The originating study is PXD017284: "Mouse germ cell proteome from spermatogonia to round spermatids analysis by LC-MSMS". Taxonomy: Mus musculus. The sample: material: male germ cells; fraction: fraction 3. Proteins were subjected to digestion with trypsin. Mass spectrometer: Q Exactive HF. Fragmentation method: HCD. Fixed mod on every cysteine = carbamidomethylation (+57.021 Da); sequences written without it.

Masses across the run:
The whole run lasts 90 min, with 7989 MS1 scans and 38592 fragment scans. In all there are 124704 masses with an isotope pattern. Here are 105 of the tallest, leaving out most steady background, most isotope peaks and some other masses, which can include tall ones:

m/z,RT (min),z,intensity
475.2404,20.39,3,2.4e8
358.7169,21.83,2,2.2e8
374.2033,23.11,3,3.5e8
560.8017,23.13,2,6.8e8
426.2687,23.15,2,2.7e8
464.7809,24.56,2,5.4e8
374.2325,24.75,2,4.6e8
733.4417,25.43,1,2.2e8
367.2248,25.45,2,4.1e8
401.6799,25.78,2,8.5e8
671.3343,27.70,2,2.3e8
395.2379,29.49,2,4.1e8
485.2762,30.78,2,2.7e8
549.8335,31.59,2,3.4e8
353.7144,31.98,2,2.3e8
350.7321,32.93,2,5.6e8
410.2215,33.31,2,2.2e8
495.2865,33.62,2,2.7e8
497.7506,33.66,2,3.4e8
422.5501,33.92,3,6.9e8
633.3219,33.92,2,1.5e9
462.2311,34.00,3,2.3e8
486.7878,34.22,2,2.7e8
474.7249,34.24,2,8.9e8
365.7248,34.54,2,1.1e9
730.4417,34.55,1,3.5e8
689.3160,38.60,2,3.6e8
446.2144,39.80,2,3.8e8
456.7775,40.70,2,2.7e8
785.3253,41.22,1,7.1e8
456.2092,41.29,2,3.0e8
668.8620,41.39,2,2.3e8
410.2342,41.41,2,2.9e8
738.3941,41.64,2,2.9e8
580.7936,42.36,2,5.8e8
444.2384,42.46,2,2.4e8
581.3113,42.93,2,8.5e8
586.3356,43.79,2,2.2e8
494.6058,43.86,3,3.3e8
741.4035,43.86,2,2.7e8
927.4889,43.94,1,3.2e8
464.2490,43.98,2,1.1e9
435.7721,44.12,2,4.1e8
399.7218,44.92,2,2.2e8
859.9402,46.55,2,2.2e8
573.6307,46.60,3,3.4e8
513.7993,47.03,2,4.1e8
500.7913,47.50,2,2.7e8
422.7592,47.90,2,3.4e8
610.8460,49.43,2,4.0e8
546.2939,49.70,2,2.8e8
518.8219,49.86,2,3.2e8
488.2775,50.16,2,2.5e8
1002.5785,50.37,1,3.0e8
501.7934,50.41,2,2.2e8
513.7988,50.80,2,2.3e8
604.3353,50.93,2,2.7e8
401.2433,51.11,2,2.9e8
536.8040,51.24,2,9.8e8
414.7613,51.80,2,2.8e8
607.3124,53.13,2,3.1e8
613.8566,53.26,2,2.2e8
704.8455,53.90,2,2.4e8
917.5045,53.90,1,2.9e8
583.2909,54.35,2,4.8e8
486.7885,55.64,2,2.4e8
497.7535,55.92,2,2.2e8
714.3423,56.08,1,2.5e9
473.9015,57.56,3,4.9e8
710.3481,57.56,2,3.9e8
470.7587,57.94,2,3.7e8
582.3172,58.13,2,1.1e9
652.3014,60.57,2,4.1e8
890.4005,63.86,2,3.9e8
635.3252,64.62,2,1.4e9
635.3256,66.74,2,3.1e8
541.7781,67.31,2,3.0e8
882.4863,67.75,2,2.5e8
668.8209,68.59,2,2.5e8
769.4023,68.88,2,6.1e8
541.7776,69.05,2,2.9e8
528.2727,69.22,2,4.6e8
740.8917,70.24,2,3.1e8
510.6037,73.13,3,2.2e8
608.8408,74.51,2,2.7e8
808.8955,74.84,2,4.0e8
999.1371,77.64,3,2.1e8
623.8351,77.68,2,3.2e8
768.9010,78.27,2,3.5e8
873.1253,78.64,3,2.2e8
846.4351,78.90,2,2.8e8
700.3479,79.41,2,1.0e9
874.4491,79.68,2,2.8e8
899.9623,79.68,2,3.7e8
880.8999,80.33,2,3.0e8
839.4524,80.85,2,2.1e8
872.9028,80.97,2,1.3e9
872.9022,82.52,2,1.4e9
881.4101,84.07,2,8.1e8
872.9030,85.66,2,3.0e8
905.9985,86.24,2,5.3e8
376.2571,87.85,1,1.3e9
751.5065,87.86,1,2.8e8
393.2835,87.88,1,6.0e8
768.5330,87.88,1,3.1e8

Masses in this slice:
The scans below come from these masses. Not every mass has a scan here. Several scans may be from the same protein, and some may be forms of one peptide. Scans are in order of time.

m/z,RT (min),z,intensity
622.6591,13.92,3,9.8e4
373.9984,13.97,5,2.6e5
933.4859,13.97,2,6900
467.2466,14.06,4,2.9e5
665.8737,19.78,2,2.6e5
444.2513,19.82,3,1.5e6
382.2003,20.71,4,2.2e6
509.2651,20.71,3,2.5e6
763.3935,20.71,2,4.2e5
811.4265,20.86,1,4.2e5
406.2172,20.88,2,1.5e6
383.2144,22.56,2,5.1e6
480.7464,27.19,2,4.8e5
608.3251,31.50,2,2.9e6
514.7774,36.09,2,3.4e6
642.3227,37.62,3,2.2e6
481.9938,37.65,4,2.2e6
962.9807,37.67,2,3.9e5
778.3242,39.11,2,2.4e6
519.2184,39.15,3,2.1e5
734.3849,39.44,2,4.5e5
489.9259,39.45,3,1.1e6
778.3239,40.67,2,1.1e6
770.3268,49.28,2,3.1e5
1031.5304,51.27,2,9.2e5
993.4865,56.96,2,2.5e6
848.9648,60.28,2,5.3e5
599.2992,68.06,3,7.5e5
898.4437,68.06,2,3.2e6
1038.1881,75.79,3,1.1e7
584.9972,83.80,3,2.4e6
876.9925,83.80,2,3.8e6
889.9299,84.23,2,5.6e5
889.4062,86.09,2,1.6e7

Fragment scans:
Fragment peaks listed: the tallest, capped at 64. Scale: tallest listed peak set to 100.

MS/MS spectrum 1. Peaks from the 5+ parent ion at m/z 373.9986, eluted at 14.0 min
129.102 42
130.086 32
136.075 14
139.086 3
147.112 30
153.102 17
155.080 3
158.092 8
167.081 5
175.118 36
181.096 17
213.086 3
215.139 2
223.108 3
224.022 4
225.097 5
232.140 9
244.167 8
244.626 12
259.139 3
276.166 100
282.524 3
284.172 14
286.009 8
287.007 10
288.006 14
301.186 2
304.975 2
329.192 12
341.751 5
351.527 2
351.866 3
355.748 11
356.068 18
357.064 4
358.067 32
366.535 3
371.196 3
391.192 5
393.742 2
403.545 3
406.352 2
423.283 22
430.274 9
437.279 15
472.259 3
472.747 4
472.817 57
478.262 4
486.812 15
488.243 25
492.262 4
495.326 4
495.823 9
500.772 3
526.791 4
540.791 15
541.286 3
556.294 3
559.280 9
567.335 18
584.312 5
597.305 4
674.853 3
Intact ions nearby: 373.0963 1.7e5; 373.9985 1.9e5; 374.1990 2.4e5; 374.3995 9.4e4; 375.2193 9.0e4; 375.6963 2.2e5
Peaks accounted for:
y1-NH3 158.092
y1 175.118
y4++ 244.626
y2-NH3 259.139
y2 276.166
y3 391.192
y4 488.243
y5 559.280
y12++ 674.853
Match: VPPSHTVRPAHQAPDTR
Assignment confidence: 90%
Lower-ranked matches: none found
Protein: Abscission/NoCut checkpoint regulator (Zfyve19, Q9DAZ9)

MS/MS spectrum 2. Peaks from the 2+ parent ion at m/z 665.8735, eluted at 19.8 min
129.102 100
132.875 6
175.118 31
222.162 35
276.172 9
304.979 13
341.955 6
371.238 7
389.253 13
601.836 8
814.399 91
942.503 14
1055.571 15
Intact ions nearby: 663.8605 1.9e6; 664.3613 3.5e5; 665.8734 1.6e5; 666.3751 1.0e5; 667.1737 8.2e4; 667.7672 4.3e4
Peaks accounted for:
y1 175.118
b2 276.172
b3-H2O 371.238
b3 389.253
y10++ 601.836
y7 814.399
y8 942.503
y9 1055.571
Match: KFIKPGVEQER
Assignment confidence: 99%
Lower-ranked matches: none found
Protein: Transcription elongation factor, mitochondrial (Tefm, Q5SSK3)

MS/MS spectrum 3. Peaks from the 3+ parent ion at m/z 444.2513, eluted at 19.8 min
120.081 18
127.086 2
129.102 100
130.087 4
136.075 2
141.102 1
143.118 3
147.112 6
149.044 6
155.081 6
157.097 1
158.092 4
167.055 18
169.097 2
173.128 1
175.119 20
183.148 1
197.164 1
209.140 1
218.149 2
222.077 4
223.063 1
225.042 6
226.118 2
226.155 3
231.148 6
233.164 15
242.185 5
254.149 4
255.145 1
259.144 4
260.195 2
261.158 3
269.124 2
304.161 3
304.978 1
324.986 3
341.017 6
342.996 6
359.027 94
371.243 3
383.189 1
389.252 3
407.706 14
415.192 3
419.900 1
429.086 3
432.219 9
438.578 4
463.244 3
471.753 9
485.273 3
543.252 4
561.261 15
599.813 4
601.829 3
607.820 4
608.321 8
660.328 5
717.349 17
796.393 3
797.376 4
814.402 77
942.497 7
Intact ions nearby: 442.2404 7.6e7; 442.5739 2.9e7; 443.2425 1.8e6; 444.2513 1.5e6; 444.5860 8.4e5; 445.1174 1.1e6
Same neutral mass as scan 2, in a different charge state and at about the same time. Shared peaks include that scan's b3, y1, y7, y8 and y10++.
Peaks accounted for:
imm(F) 120.081
y1-NH3 158.092
y1 175.119
internal PGV 254.149
b2-NH3 259.144
y2 304.161
b3-H2O 371.243
internal PGVE 383.189
b3 389.252
y7++ 407.706
y3-NH3 415.192
y3 432.219
prec-NH3+++ 438.578
y8++ 471.753
y4-H2O 543.252
y4 561.261
y10++ 601.829
y5 660.328
y6 717.349
y7-H2O 796.393
y7-NH3 797.376
y7 814.402
y8 942.497
Match: KFIKPGVEQER
Assignment confidence: 99%
Lower-ranked matches: none found
Protein: Transcription elongation factor, mitochondrial (Tefm, Q5SSK3)

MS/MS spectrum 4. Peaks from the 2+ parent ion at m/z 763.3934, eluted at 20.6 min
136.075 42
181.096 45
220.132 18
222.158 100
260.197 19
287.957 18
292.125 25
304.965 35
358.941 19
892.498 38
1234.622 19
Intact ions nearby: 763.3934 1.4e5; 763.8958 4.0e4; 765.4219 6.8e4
Peaks accounted for:
imm(Y) 136.075
b2 292.125
y7 892.498
Match: YQINDKPHNQIR
Assignment confidence: 60%
Lower-ranked matches: none found
Protein: Large ribosomal subunit protein mL65 (Mrps30, Q9D0G0), if the peptide is right

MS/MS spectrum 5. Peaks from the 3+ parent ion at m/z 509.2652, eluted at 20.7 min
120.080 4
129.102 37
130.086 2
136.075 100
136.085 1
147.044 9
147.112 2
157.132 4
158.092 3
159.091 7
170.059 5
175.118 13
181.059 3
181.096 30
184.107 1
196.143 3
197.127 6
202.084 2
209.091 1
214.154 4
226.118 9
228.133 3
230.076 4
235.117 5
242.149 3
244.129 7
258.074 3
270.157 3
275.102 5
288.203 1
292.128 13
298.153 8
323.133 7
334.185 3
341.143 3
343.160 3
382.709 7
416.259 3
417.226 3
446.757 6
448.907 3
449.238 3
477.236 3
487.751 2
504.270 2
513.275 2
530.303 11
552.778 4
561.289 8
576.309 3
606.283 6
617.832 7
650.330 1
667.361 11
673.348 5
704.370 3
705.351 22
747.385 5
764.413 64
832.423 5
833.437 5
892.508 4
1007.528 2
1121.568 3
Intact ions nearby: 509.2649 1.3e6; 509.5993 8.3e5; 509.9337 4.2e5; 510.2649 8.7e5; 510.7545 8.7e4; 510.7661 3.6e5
Peaks accounted for:
imm(Y) 136.075
y1-NH3 158.092
y1 175.118
internal IN 228.133
internal ND 230.076
internal PH 235.117
internal DK 244.129
b2-NH3 275.102
y2 288.203
b2 292.128
y5++ 334.185
internal IND 343.160
y6++ 382.709
y3 416.259
y7++ 446.757
y8++ 504.270
y4-NH3 513.275
y4 530.303
y9-NH3++ 552.778
y9++ 561.289
y10++ 617.832
y5-NH3 650.330
y5 667.361
y11-NH3++ 673.348
y6-NH3 747.385
y6 764.413
y7 892.508
y8 1007.528
y9 1121.568
Match: YQINDKPHNQIR
Assignment confidence: 99%
Lower-ranked matches: none found
Protein: Large ribosomal subunit protein mL65 (Mrps30, Q9D0G0)
Further peaks fit a co-eluting peptide: ALGAQASVGSR (2+, m/z 508.78): b3 242.149, y6 576.309, y7 704.370, y9 832.423

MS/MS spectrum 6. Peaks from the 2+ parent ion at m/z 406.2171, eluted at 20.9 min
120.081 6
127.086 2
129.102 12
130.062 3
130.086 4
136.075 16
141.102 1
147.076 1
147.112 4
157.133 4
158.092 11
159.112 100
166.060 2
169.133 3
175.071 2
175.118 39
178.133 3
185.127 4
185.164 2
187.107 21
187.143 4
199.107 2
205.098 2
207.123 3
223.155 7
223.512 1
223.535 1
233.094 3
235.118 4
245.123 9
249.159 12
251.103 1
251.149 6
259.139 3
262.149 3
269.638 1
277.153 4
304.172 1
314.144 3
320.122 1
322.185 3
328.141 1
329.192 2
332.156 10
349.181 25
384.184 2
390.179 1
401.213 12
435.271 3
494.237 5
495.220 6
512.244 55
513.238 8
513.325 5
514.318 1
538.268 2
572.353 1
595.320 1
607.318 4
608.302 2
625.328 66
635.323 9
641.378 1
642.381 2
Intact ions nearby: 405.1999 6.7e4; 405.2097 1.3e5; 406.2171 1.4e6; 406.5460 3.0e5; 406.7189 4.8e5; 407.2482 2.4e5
Peaks accounted for:
imm(Y) 136.075
internal SS-CO 147.076
y1-NH3 158.092
a2 159.112
internal SS 175.071
y1 175.118
b2 187.107
y2-NH3 245.123
internal IY-CO 249.159
internal YS 251.103
y2 262.149
internal IY 277.153
y3-NH3 332.156
y3 349.181
y4-H2O 494.237
y4-NH3 495.220
y4 512.244
y5-H2O 607.318
y5-NH3 608.302
y5 625.328
Match: SVIYSSR
Assignment confidence: 99%
Lower-ranked matches: none found
Protein: Phosphatidate cytidylyltransferase, mitochondrial (Tamm41, Q3TUH1)

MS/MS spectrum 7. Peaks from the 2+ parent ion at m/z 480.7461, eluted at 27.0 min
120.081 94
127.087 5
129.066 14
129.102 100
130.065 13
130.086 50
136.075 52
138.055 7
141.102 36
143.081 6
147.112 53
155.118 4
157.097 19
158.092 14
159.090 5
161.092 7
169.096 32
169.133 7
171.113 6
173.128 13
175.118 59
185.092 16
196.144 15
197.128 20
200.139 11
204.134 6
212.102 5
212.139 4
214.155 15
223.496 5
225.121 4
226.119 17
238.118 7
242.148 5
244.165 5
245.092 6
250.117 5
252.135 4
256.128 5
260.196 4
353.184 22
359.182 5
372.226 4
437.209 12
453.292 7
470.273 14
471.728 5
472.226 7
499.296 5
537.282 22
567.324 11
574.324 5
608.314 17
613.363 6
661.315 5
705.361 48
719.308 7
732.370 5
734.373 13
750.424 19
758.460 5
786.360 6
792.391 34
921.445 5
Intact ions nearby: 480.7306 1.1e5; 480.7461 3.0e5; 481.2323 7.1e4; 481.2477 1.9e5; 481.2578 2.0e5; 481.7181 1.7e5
Peaks accounted for:
imm(F) 120.081
a2 141.102
y1-NH3 158.092
b2 169.096
y1 175.118
b3-H2O 238.118
b3 256.128
b4 353.184
y4 537.282
y5 608.314
y6 705.361
y7 792.391
Match: APSPASFQR
Assignment confidence: 99%
Lower-ranked matches: none found
Protein: AT-rich interactive domain-containing protein 1B (Arid1b, E9Q4N7)

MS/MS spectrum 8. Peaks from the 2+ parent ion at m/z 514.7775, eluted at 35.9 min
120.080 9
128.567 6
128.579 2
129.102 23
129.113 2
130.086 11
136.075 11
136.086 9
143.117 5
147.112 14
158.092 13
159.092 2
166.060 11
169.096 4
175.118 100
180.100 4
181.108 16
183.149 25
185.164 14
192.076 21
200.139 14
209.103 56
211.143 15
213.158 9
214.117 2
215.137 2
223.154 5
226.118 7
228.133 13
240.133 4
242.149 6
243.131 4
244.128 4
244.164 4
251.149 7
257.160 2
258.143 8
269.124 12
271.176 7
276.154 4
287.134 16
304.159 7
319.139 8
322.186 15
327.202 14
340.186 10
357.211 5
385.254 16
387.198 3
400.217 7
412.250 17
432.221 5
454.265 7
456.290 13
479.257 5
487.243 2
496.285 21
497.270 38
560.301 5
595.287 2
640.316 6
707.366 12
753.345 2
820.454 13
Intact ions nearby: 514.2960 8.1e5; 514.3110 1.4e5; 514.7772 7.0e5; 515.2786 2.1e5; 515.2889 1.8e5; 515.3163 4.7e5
Peaks accounted for:
imm(F) 120.080
y1-H2O 129.102
y1-NH3 130.086
y1 147.112
a2 181.108
b2 209.103
y2-H2O 258.143
y2 276.154
internal FGN 319.139
b3 322.186
internal LFGN 432.221
y8++ 479.257
y5 560.301
b6 640.316
y6 707.366
y7 820.454
Match: AHLFGNLEK
Assignment confidence: 99%
Lower-ranked matches: none found
Protein: Pleckstrin homology domain containing, family G (with RhoGef domain) member 4 (Plekhg4, A0A1L1SU27)

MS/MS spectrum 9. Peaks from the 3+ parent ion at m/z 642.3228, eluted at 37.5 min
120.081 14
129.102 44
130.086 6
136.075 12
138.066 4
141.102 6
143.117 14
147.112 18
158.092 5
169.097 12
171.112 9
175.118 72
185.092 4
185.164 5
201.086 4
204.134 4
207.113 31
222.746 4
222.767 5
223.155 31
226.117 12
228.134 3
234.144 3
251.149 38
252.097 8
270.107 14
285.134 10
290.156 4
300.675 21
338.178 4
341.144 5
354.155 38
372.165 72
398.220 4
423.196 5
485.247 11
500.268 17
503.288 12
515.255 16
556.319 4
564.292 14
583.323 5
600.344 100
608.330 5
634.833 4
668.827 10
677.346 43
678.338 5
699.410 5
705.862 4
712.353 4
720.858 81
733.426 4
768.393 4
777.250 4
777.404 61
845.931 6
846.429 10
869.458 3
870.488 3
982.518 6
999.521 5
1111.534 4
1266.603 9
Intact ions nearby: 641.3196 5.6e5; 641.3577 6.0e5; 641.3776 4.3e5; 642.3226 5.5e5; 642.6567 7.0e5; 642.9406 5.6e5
Peaks accounted for:
imm(F) 120.081
y1-NH3 158.092
y1 175.118
internal SP 185.092
a2 207.113
internal HL-CO 223.155
internal PQ 226.117
internal HL 251.149
internal FH 285.134
internal HLS 338.178
internal PQD 341.144
b3-H2O 354.155
b3 372.165
internal FHL 398.220
b4 485.247
y8++ 500.268
y4 515.255
y14+++ 564.292
y11-NH3++ 668.827
y11++ 677.346
b12++ 705.862
y12-NH3++ 712.353
y12++ 720.858
y13-H2O++ 768.393
y13++ 777.404
y14++ 845.931
y14++ M+1 846.429
y8 999.521
y9-NH3 1111.534
Match: SFHLSPQEQSIRPQDR
Assignment confidence: 90%
Lower-ranked matches: none found
Protein: Kinetochore-associated protein DSN1 homolog (Dsn1, Q9CYC5)

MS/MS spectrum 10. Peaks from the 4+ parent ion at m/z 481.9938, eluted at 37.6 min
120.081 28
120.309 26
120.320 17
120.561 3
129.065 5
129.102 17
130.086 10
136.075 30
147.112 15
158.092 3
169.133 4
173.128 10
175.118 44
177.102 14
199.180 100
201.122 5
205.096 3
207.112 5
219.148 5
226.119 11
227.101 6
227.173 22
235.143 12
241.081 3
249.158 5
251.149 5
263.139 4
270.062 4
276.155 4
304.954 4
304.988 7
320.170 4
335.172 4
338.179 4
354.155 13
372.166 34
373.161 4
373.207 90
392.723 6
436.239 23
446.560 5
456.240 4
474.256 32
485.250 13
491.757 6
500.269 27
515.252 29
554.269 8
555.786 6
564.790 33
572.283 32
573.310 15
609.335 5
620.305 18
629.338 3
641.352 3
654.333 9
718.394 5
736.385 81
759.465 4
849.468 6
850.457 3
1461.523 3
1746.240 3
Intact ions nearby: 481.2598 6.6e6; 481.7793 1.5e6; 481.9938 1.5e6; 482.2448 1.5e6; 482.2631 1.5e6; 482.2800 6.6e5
Same neutral mass as scan 9, at another charge and at about the same time. Recurring here: scan 9's b3, b4, y1, y4 and y8++.
Peaks accounted for:
imm(F) 120.081
y1-NH3 158.092
y1 175.118
a2 207.112
internal HLS-H2O 320.170
b6++ 335.172
internal HLS 338.179
b3-H2O 354.155
b3 372.166
y6++ 392.723
y7++ 436.239
b4 485.250
y8-NH3++ 491.757
y8++ 500.269
y4 515.252
b5-H2O 554.269
y9-H2O++ 555.786
y9++ 564.790
b5 572.283
y10-NH3++ 620.305
y5-NH3 654.333
Match: SFHLSPQEQSIRPQDR
Assignment confidence: 99%
Lower-ranked matches: none found
Protein: Kinetochore-associated protein DSN1 homolog (Dsn1, Q9CYC5)
Further peaks fit a co-eluting peptide: LIYVTPEK (2+, m/z 481.78): y1 147.112, b2 227.173, y2 276.155, y3 373.207, y4 474.256, y6 736.385, y7 849.468

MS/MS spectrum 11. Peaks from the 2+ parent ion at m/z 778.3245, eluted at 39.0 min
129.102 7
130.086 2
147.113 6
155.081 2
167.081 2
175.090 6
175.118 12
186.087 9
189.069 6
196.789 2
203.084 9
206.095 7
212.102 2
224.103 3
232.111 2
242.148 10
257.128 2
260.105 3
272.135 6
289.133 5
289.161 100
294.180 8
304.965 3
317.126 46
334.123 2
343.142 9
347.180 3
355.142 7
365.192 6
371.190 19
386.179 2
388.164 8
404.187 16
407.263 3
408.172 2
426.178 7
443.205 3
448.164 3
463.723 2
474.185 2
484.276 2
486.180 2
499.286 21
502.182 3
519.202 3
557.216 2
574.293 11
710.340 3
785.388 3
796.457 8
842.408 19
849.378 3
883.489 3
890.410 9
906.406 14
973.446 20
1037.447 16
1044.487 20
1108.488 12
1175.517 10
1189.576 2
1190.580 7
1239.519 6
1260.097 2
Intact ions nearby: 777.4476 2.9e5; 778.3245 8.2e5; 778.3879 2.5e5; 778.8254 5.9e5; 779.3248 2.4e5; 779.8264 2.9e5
Peaks accounted for:
internal MA-CO 175.090
y1 175.118
internal GQ 186.087
b2 189.069
internal MA 203.084
internal QM-CO 232.111
internal QM 260.105
y2-NH3 272.135
a3 289.133
y2 289.161
b3 317.126
internal MAM 334.123
y3-H2O 386.179
internal GQMA 388.164
y3 404.187
b4 448.164
b5-NH3 502.182
b5 519.202
y5 574.293
y8-CH4SO 785.388
y9-CH4SO 842.408
y8 849.378
y9 906.406
y10-CH4SO 973.446
y10 1037.447
y11-CH4SO 1044.487
y11 1108.488
y12 1239.519
Match: MGQMAMGGAM(ox)GIN(deam)NR
Assignment confidence: 95%
Lower-ranked matches: none found
Protein: Non-POU domain-containing octamer-binding protein (Nono, Q99K48)

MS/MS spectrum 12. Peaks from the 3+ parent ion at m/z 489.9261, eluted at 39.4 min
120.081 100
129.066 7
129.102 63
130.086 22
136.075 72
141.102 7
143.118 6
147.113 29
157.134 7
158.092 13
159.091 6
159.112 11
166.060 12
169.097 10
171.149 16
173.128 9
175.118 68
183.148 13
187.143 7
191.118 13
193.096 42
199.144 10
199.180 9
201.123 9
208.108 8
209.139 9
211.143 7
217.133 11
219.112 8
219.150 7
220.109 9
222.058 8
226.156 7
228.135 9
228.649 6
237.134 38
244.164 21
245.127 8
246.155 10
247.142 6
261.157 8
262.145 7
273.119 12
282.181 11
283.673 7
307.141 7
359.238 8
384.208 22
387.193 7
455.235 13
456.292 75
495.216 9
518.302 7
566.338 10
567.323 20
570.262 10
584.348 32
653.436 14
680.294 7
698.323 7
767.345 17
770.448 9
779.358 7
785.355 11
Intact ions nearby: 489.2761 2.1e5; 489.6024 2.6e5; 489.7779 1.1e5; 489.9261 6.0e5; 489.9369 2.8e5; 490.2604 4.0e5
Peaks accounted for:
imm(F) 120.081
y1-NH3 158.092
y1 175.118
internal PL-CO 183.148
internal FA-CO 191.118
a2 209.139
internal PL 211.143
internal FA 219.112
internal VQ 228.135
y4++ 228.649
b2 237.134
y2 246.155
internal PLA 282.181
y3 359.238
b3 384.208
b4 455.235
y4 456.292
y5-NH3 567.323
b5 570.262
y5 584.348
b6 698.323
b7-H2O 767.345
y7 770.448
b7 785.355
Match: VHFAN(deam)QSVQPLAR
Assignment confidence: 98%
Lower-ranked matches: none found
Protein: Cilia- and flagella-associated protein 36 (Cfap36, Q8C6E0)

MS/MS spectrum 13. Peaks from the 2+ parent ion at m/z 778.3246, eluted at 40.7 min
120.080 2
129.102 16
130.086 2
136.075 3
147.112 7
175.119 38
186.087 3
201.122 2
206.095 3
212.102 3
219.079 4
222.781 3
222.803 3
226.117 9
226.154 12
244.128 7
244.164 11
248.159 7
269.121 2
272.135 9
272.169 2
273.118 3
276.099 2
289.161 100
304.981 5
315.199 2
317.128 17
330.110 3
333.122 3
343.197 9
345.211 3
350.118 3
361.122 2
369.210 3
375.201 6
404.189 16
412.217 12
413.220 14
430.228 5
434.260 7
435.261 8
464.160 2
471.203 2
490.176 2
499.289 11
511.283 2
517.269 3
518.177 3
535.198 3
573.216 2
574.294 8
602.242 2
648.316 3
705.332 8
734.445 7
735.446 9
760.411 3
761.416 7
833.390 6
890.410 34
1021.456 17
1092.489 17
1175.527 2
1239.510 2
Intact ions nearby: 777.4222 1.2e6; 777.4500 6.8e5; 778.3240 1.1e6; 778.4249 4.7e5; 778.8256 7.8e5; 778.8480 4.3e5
Same precursor as scan 11, but 2 min later. A modification may sit on another residue here, which would move the fragments between the two sites. Recurring here: that scan's b3, y1, y2, y3, y5 and y12.
Peaks accounted for:
y1 175.119
internal GQ 186.087
internal M(ox)A 219.079
y2-NH3 272.135
internal QM(ox) 276.099
y2 289.161
b3 317.128
internal GQM(ox) 333.122
internal M(ox)AM 350.118
y3 404.189
b4 464.160
b5-CH4SO 471.203
y4 517.269
b5-NH3 518.177
b5 535.198
y5 574.294
b6-CH4SO 602.242
y6 705.332
y8 833.390
y9 890.410
y10 1021.456
y11 1092.489
y12-CH4SO 1175.527
y12 1239.510
Match: MGQM(ox)AMGGAMGIN(deam)NR
Assignment confidence: 85%
Lower-ranked matches: MGQM(ox)AMGGAMGINN(deam)R (10%)
These differ only in where the modification sits.
Protein: Non-POU domain-containing octamer-binding protein (Nono, Q99K48)

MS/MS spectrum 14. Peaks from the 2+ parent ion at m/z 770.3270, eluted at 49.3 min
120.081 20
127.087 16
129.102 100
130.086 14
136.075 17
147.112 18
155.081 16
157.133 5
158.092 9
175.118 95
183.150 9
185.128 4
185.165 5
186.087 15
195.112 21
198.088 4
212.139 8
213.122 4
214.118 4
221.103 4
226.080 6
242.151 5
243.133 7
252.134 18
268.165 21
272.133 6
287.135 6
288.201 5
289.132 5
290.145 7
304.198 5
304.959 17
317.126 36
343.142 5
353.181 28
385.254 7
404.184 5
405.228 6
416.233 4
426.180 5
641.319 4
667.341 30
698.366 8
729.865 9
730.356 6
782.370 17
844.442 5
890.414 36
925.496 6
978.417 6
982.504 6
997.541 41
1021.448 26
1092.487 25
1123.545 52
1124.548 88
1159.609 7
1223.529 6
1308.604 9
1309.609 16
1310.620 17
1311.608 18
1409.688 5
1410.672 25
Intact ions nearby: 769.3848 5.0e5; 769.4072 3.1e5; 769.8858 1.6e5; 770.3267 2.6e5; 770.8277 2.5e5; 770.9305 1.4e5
Against scan 11, this peptide measures about 15.99 Da lighter. Recurring here: scan 11's b3, y1 and y3. Moved by the same mass: scan 11's y9 to 890.414, y10 to 1021.448, y11 to 1092.487, y12 to 1223.529.
Peaks accounted for:
y1-NH3 158.092
y1 175.118
internal GGA 186.087
y2-H2O 272.133
a3 289.132
y2 290.145
b3 317.126
y3 404.184
y9 890.414
y10 1021.448
y11 1092.487
y12 1223.529
Match: MGQMAMGGAMGINN(deam)R
Assignment confidence: 98%
Lower-ranked matches: none found
Protein: Non-POU domain-containing octamer-binding protein (Nono, Q99K48)

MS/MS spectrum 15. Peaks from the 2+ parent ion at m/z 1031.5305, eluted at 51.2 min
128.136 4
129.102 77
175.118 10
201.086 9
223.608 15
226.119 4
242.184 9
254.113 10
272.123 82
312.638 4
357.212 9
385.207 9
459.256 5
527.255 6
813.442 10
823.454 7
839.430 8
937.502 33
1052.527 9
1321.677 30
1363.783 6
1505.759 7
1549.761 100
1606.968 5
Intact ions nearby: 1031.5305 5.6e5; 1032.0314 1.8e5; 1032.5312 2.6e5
Peaks accounted for:
y1 175.118
b2 201.086
internal LK 242.184
b3-H2O 254.113
b3 272.123
a4 357.212
b4 385.207
y15++ 839.430
y8 937.502
y9 1052.527
y12 1321.677
y14 1549.761
Match: EAALKPMPATN(deam)NTATLYVR
Assignment confidence: 95%
Lower-ranked matches: none found
Protein: Pleckstrin homology domain containing, family G (with RhoGef domain) member 4 (Plekhg4, A0A1L1SU27)

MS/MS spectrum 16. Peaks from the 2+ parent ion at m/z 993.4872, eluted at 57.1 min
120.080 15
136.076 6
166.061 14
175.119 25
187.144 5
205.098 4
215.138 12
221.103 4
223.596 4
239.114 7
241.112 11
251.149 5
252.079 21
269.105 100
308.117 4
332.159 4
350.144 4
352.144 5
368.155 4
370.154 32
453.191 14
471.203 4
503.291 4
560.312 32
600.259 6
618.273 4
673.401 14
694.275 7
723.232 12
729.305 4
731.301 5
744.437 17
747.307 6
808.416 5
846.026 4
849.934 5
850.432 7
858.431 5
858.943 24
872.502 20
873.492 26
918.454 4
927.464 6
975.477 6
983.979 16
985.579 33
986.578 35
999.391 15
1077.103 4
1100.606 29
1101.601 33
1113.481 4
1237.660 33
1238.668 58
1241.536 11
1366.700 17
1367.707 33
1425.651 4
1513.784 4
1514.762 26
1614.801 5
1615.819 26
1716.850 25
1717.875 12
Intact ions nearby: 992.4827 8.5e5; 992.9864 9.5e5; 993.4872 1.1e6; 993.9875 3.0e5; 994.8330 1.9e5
Peaks accounted for: none
Match: not identified

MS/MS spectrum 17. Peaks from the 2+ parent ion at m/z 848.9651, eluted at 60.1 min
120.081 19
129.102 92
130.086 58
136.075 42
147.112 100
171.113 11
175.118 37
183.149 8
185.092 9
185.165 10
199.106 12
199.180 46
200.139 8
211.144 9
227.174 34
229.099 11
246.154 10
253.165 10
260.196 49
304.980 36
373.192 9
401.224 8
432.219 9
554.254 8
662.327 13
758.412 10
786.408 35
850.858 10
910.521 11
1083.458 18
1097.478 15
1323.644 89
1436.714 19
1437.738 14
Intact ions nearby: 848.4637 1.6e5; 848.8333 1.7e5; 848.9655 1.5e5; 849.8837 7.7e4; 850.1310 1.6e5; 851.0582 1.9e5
Peaks accounted for: none
Match: unassigned

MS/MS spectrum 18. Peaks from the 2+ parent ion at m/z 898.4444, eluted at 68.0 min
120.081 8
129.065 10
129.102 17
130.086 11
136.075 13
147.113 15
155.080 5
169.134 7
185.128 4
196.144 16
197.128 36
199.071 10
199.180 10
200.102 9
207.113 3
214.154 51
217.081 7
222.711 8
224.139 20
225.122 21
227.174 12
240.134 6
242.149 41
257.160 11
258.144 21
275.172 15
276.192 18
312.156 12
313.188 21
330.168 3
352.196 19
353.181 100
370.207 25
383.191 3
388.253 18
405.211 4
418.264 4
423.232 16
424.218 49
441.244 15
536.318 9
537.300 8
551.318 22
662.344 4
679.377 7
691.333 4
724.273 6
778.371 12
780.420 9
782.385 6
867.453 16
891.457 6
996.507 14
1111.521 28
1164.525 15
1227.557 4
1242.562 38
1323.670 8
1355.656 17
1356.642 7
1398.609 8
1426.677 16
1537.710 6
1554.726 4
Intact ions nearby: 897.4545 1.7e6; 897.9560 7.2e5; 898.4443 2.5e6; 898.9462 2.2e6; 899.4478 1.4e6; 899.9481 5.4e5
Peaks accounted for:
y1-H2O 129.102
y1-NH3 130.086
imm(Y) 136.075
y1 147.113
internal AL 185.128
internal ES-H2O 199.071
internal QA 200.102
a2 214.154
internal ES 217.081
b2-H2O 224.139
b2-NH3 225.122
b2 242.149
y2-H2O 257.160
y2-NH3 258.144
y2 275.172
internal LQA 313.188
b3-H2O 352.196
b3-NH3 353.181
b3 370.207
y3 388.253
internal QYL 405.211
b4-H2O 423.232
b4-NH3 424.218
b4 441.244
b5-H2O 536.318
b5-NH3 537.300
y4 551.318
y5-NH3 662.344
y5 679.377
y6 780.420
b7-H2O 782.385
y7 867.453
y8 996.507
y9 1111.521
b11-H2O 1227.557
y10 1242.562
y11 1355.656
y12 1426.677
y13-NH3 1537.710
y13 1554.726
Match: QLQALMDESTQYLQK
Assignment confidence: 99%
Lower-ranked matches: none found
Protein: Kinetochore-associated protein DSN1 homolog (Dsn1, Q9CYC5)

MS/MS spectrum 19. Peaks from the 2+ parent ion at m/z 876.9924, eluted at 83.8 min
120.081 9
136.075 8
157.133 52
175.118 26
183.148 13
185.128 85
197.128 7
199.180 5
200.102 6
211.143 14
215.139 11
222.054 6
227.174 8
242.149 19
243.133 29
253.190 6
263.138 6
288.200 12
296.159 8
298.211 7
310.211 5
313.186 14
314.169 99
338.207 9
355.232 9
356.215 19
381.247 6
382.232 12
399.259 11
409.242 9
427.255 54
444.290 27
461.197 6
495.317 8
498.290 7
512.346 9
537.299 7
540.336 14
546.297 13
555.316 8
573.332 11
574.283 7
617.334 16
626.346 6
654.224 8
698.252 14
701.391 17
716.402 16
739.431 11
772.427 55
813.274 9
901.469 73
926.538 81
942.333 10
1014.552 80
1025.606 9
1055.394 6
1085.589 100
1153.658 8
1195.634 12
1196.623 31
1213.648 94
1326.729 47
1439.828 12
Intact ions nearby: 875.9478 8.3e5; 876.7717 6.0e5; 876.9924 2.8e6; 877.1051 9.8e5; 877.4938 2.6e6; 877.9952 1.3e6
Peaks accounted for:
a2 157.133
y1 175.118
b2 185.128
internal LL-CO 199.180
internal QA 200.102
internal LE-CO 215.139
internal LL 227.174
internal LQ 242.149
internal LE 243.133
y2 288.200
b3-H2O 296.159
internal LQA 313.186
b3 314.169
internal LEL-H2O 338.207
internal LLQ 355.232
internal LEL 356.215
a4 399.259
b4-H2O 409.242
b4 427.255
y4 444.290
b5 540.336
y5 573.332
y6 701.391
b7 739.431
y7 772.427
y8 901.469
y9 1014.552
y10 1085.589
y11-H2O 1195.634
y11-NH3 1196.623
y11 1213.648
y12 1326.729
Match: ALELLQALEAQEGVLR
Assignment confidence: 99%
Lower-ranked matches: none found
Protein: Pleckstrin homology domain containing, family G (with RhoGef domain) member 4 (Plekhg4, A0A1L1SU27)

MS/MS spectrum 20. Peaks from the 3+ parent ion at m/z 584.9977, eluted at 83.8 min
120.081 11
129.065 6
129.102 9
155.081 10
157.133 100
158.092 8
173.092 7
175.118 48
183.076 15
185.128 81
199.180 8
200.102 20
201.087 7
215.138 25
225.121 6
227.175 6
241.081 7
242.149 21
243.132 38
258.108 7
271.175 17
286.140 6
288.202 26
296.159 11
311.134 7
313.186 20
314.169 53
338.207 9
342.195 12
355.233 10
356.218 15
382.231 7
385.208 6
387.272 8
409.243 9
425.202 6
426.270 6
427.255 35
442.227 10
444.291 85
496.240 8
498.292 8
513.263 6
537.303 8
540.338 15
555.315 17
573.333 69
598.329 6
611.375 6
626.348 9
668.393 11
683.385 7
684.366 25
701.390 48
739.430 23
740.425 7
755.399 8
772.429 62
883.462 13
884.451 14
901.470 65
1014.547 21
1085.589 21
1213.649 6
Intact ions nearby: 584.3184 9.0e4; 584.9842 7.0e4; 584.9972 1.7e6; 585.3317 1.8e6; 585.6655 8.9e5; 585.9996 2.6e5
The same neutral mass as scan 19, at another charge and at about the same time. The peaks in common include that scan's y4, y5, y6, y7, y8, y9, y10 and y11.
Peaks accounted for:
a2 157.133
y1-NH3 158.092
internal EA-CO 173.092
y1 175.118
internal EA-H2O 183.076
b2 185.128
internal LL-CO 199.180
internal QA 200.102
internal EA 201.087
internal LE-CO 215.138
internal LE-H2O 225.121
internal LL 227.175
internal LQ 242.149
internal LE 243.132
internal QE 258.108
y2-NH3 271.175
internal EGV 286.140
y2 288.202
b3-H2O 296.159
internal LQA 313.186
b3 314.169
internal LEL-H2O 338.207
y6-H2O++ 342.195
internal LLQ 355.233
internal LEL 356.218
internal ALEA 385.208
y3 387.272
b4-H2O 409.243
internal LLQA 426.270
b4 427.255
internal QALE 442.227
y4 444.291
b5 540.338
y5 573.333
y11-H2O++ 598.329
b6 668.393
y6-H2O 683.385
y6-NH3 684.366
y6 701.390
b7 739.430
y7-NH3 755.399
y7 772.429
y8-H2O 883.462
y8-NH3 884.451
y8 901.470
y9 1014.547
y10 1085.589
y11 1213.649
Match: ALELLQALEAQEGVLR
Assignment confidence: 99%
Lower-ranked matches: none found
Protein: Pleckstrin homology domain containing, family G (with RhoGef domain) member 4 (Plekhg4, A0A1L1SU27)

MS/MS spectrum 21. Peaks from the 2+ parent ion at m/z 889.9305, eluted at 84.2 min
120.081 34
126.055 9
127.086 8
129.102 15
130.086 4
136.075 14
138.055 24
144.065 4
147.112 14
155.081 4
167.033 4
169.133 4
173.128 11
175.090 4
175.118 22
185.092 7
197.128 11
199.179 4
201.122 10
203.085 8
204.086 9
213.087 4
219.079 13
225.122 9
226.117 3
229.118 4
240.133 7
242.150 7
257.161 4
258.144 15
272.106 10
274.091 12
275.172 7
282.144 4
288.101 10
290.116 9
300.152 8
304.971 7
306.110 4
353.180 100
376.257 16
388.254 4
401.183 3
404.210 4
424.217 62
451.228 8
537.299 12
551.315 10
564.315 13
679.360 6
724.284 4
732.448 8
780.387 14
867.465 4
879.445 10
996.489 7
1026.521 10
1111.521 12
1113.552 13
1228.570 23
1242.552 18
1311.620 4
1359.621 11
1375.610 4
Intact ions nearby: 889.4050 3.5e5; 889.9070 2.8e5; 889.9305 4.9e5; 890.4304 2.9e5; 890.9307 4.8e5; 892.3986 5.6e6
Against scan 18, the neutral mass is about 17.03 Da lighter. The peaks in common include that scan's y1, y2, y3, y4, y8, y9 and y10. Shifted by that mass: scan 18's b2 to 225.122, b3 to 353.180, b4 to 424.217.
Peaks accounted for:
y1-H2O 129.102
y1-NH3 130.086
imm(Y) 136.075
y1 147.112
a2 197.128
b2 225.122
internal LQ 242.150
y2-H2O 257.161
y2-NH3 258.144
y2 275.172
b3 353.180
y3 388.254
b4 424.217
b5 537.299
y4 551.315
y8 996.489
y9 1111.521
y10 1242.552
Match: (pyro)-QLQALMDESTQYLQK
Assignment confidence: 99%
Lower-ranked matches: none found
Protein: Kinetochore-associated protein DSN1 homolog (Dsn1, Q9CYC5)

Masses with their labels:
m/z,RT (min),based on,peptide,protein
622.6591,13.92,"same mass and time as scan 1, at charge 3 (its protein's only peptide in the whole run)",VPPSHTVRPAHQAPDTR,Zfyve19 (rests on one peptide)
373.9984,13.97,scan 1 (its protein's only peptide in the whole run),VPPSHTVRPAHQAPDTR,Zfyve19 (rests on one peptide)
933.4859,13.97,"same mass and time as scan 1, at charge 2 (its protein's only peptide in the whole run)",VPPSHTVRPAHQAPDTR,Zfyve19 (rests on one peptide)
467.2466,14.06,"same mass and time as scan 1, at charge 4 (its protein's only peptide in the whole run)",VPPSHTVRPAHQAPDTR,Zfyve19 (rests on one peptide)
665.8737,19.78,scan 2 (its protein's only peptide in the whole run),KFIKPGVEQER,Tefm (rests on one peptide)
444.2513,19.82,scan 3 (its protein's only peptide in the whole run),KFIKPGVEQER,Tefm (rests on one peptide)
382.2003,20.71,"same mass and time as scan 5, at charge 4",YQINDKPHNQIR,Mrps30
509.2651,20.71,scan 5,YQINDKPHNQIR,Mrps30
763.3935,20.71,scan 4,YQINDKPHNQIR (uncertain),"Mrps30, if the peptide is right"
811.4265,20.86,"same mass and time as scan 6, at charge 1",SVIYSSR,Tamm41
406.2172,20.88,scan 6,SVIYSSR,Tamm41
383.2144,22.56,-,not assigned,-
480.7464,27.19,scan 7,APSPASFQR,Arid1b
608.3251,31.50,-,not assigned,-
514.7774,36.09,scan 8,AHLFGNLEK,Plekhg4
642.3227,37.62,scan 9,SFHLSPQEQSIRPQDR,Dsn1
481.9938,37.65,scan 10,SFHLSPQEQSIRPQDR,Dsn1
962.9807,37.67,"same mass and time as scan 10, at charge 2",SFHLSPQEQSIRPQDR,Dsn1
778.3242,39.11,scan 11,MGQMAMGGAM(ox)GIN(deam)NR,Nono
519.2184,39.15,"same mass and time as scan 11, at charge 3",MGQMAMGGAM(ox)GIN(deam)NR,Nono
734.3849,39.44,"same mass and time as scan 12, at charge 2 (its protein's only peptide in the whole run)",VHFAN(deam)QSVQPLAR,Cfap36 (rests on one peptide)
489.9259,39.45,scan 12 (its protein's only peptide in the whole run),VHFAN(deam)QSVQPLAR,Cfap36 (rests on one peptide)
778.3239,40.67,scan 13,MGQM(ox)AMGGAMGIN(deam)NR (site uncertain),Nono
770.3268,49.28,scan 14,MGQMAMGGAMGINN(deam)R,Nono
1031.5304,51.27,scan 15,EAALKPMPATN(deam)NTATLYVR,Plekhg4
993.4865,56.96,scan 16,not assigned,-
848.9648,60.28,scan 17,not assigned,-
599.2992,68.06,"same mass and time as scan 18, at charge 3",QLQALMDESTQYLQK,Dsn1
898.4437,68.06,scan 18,QLQALMDESTQYLQK,Dsn1
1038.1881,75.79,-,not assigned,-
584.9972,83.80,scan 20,ALELLQALEAQEGVLR,Plekhg4
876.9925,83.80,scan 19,ALELLQALEAQEGVLR,Plekhg4
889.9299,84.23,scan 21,(pyro)-QLQALMDESTQYLQK,Dsn1
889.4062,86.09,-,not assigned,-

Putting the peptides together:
- Scans 8, 15, 19 and 20: 3 peptides of Pleckstrin homology domain containing, family G (with RhoGef domain) member 4 (Plekhg4, A0A1L1SU27). These scans cover residues 476-491, 672-690 and 805-813 of its 1217 residues.
- Scans 9, 10, 18 and 21: 2 peptides of Kinetochore-associated protein DSN1 homolog (Dsn1, Q9CYC5). These scans cover residues 75-90 and 301-315 of its 348 residues.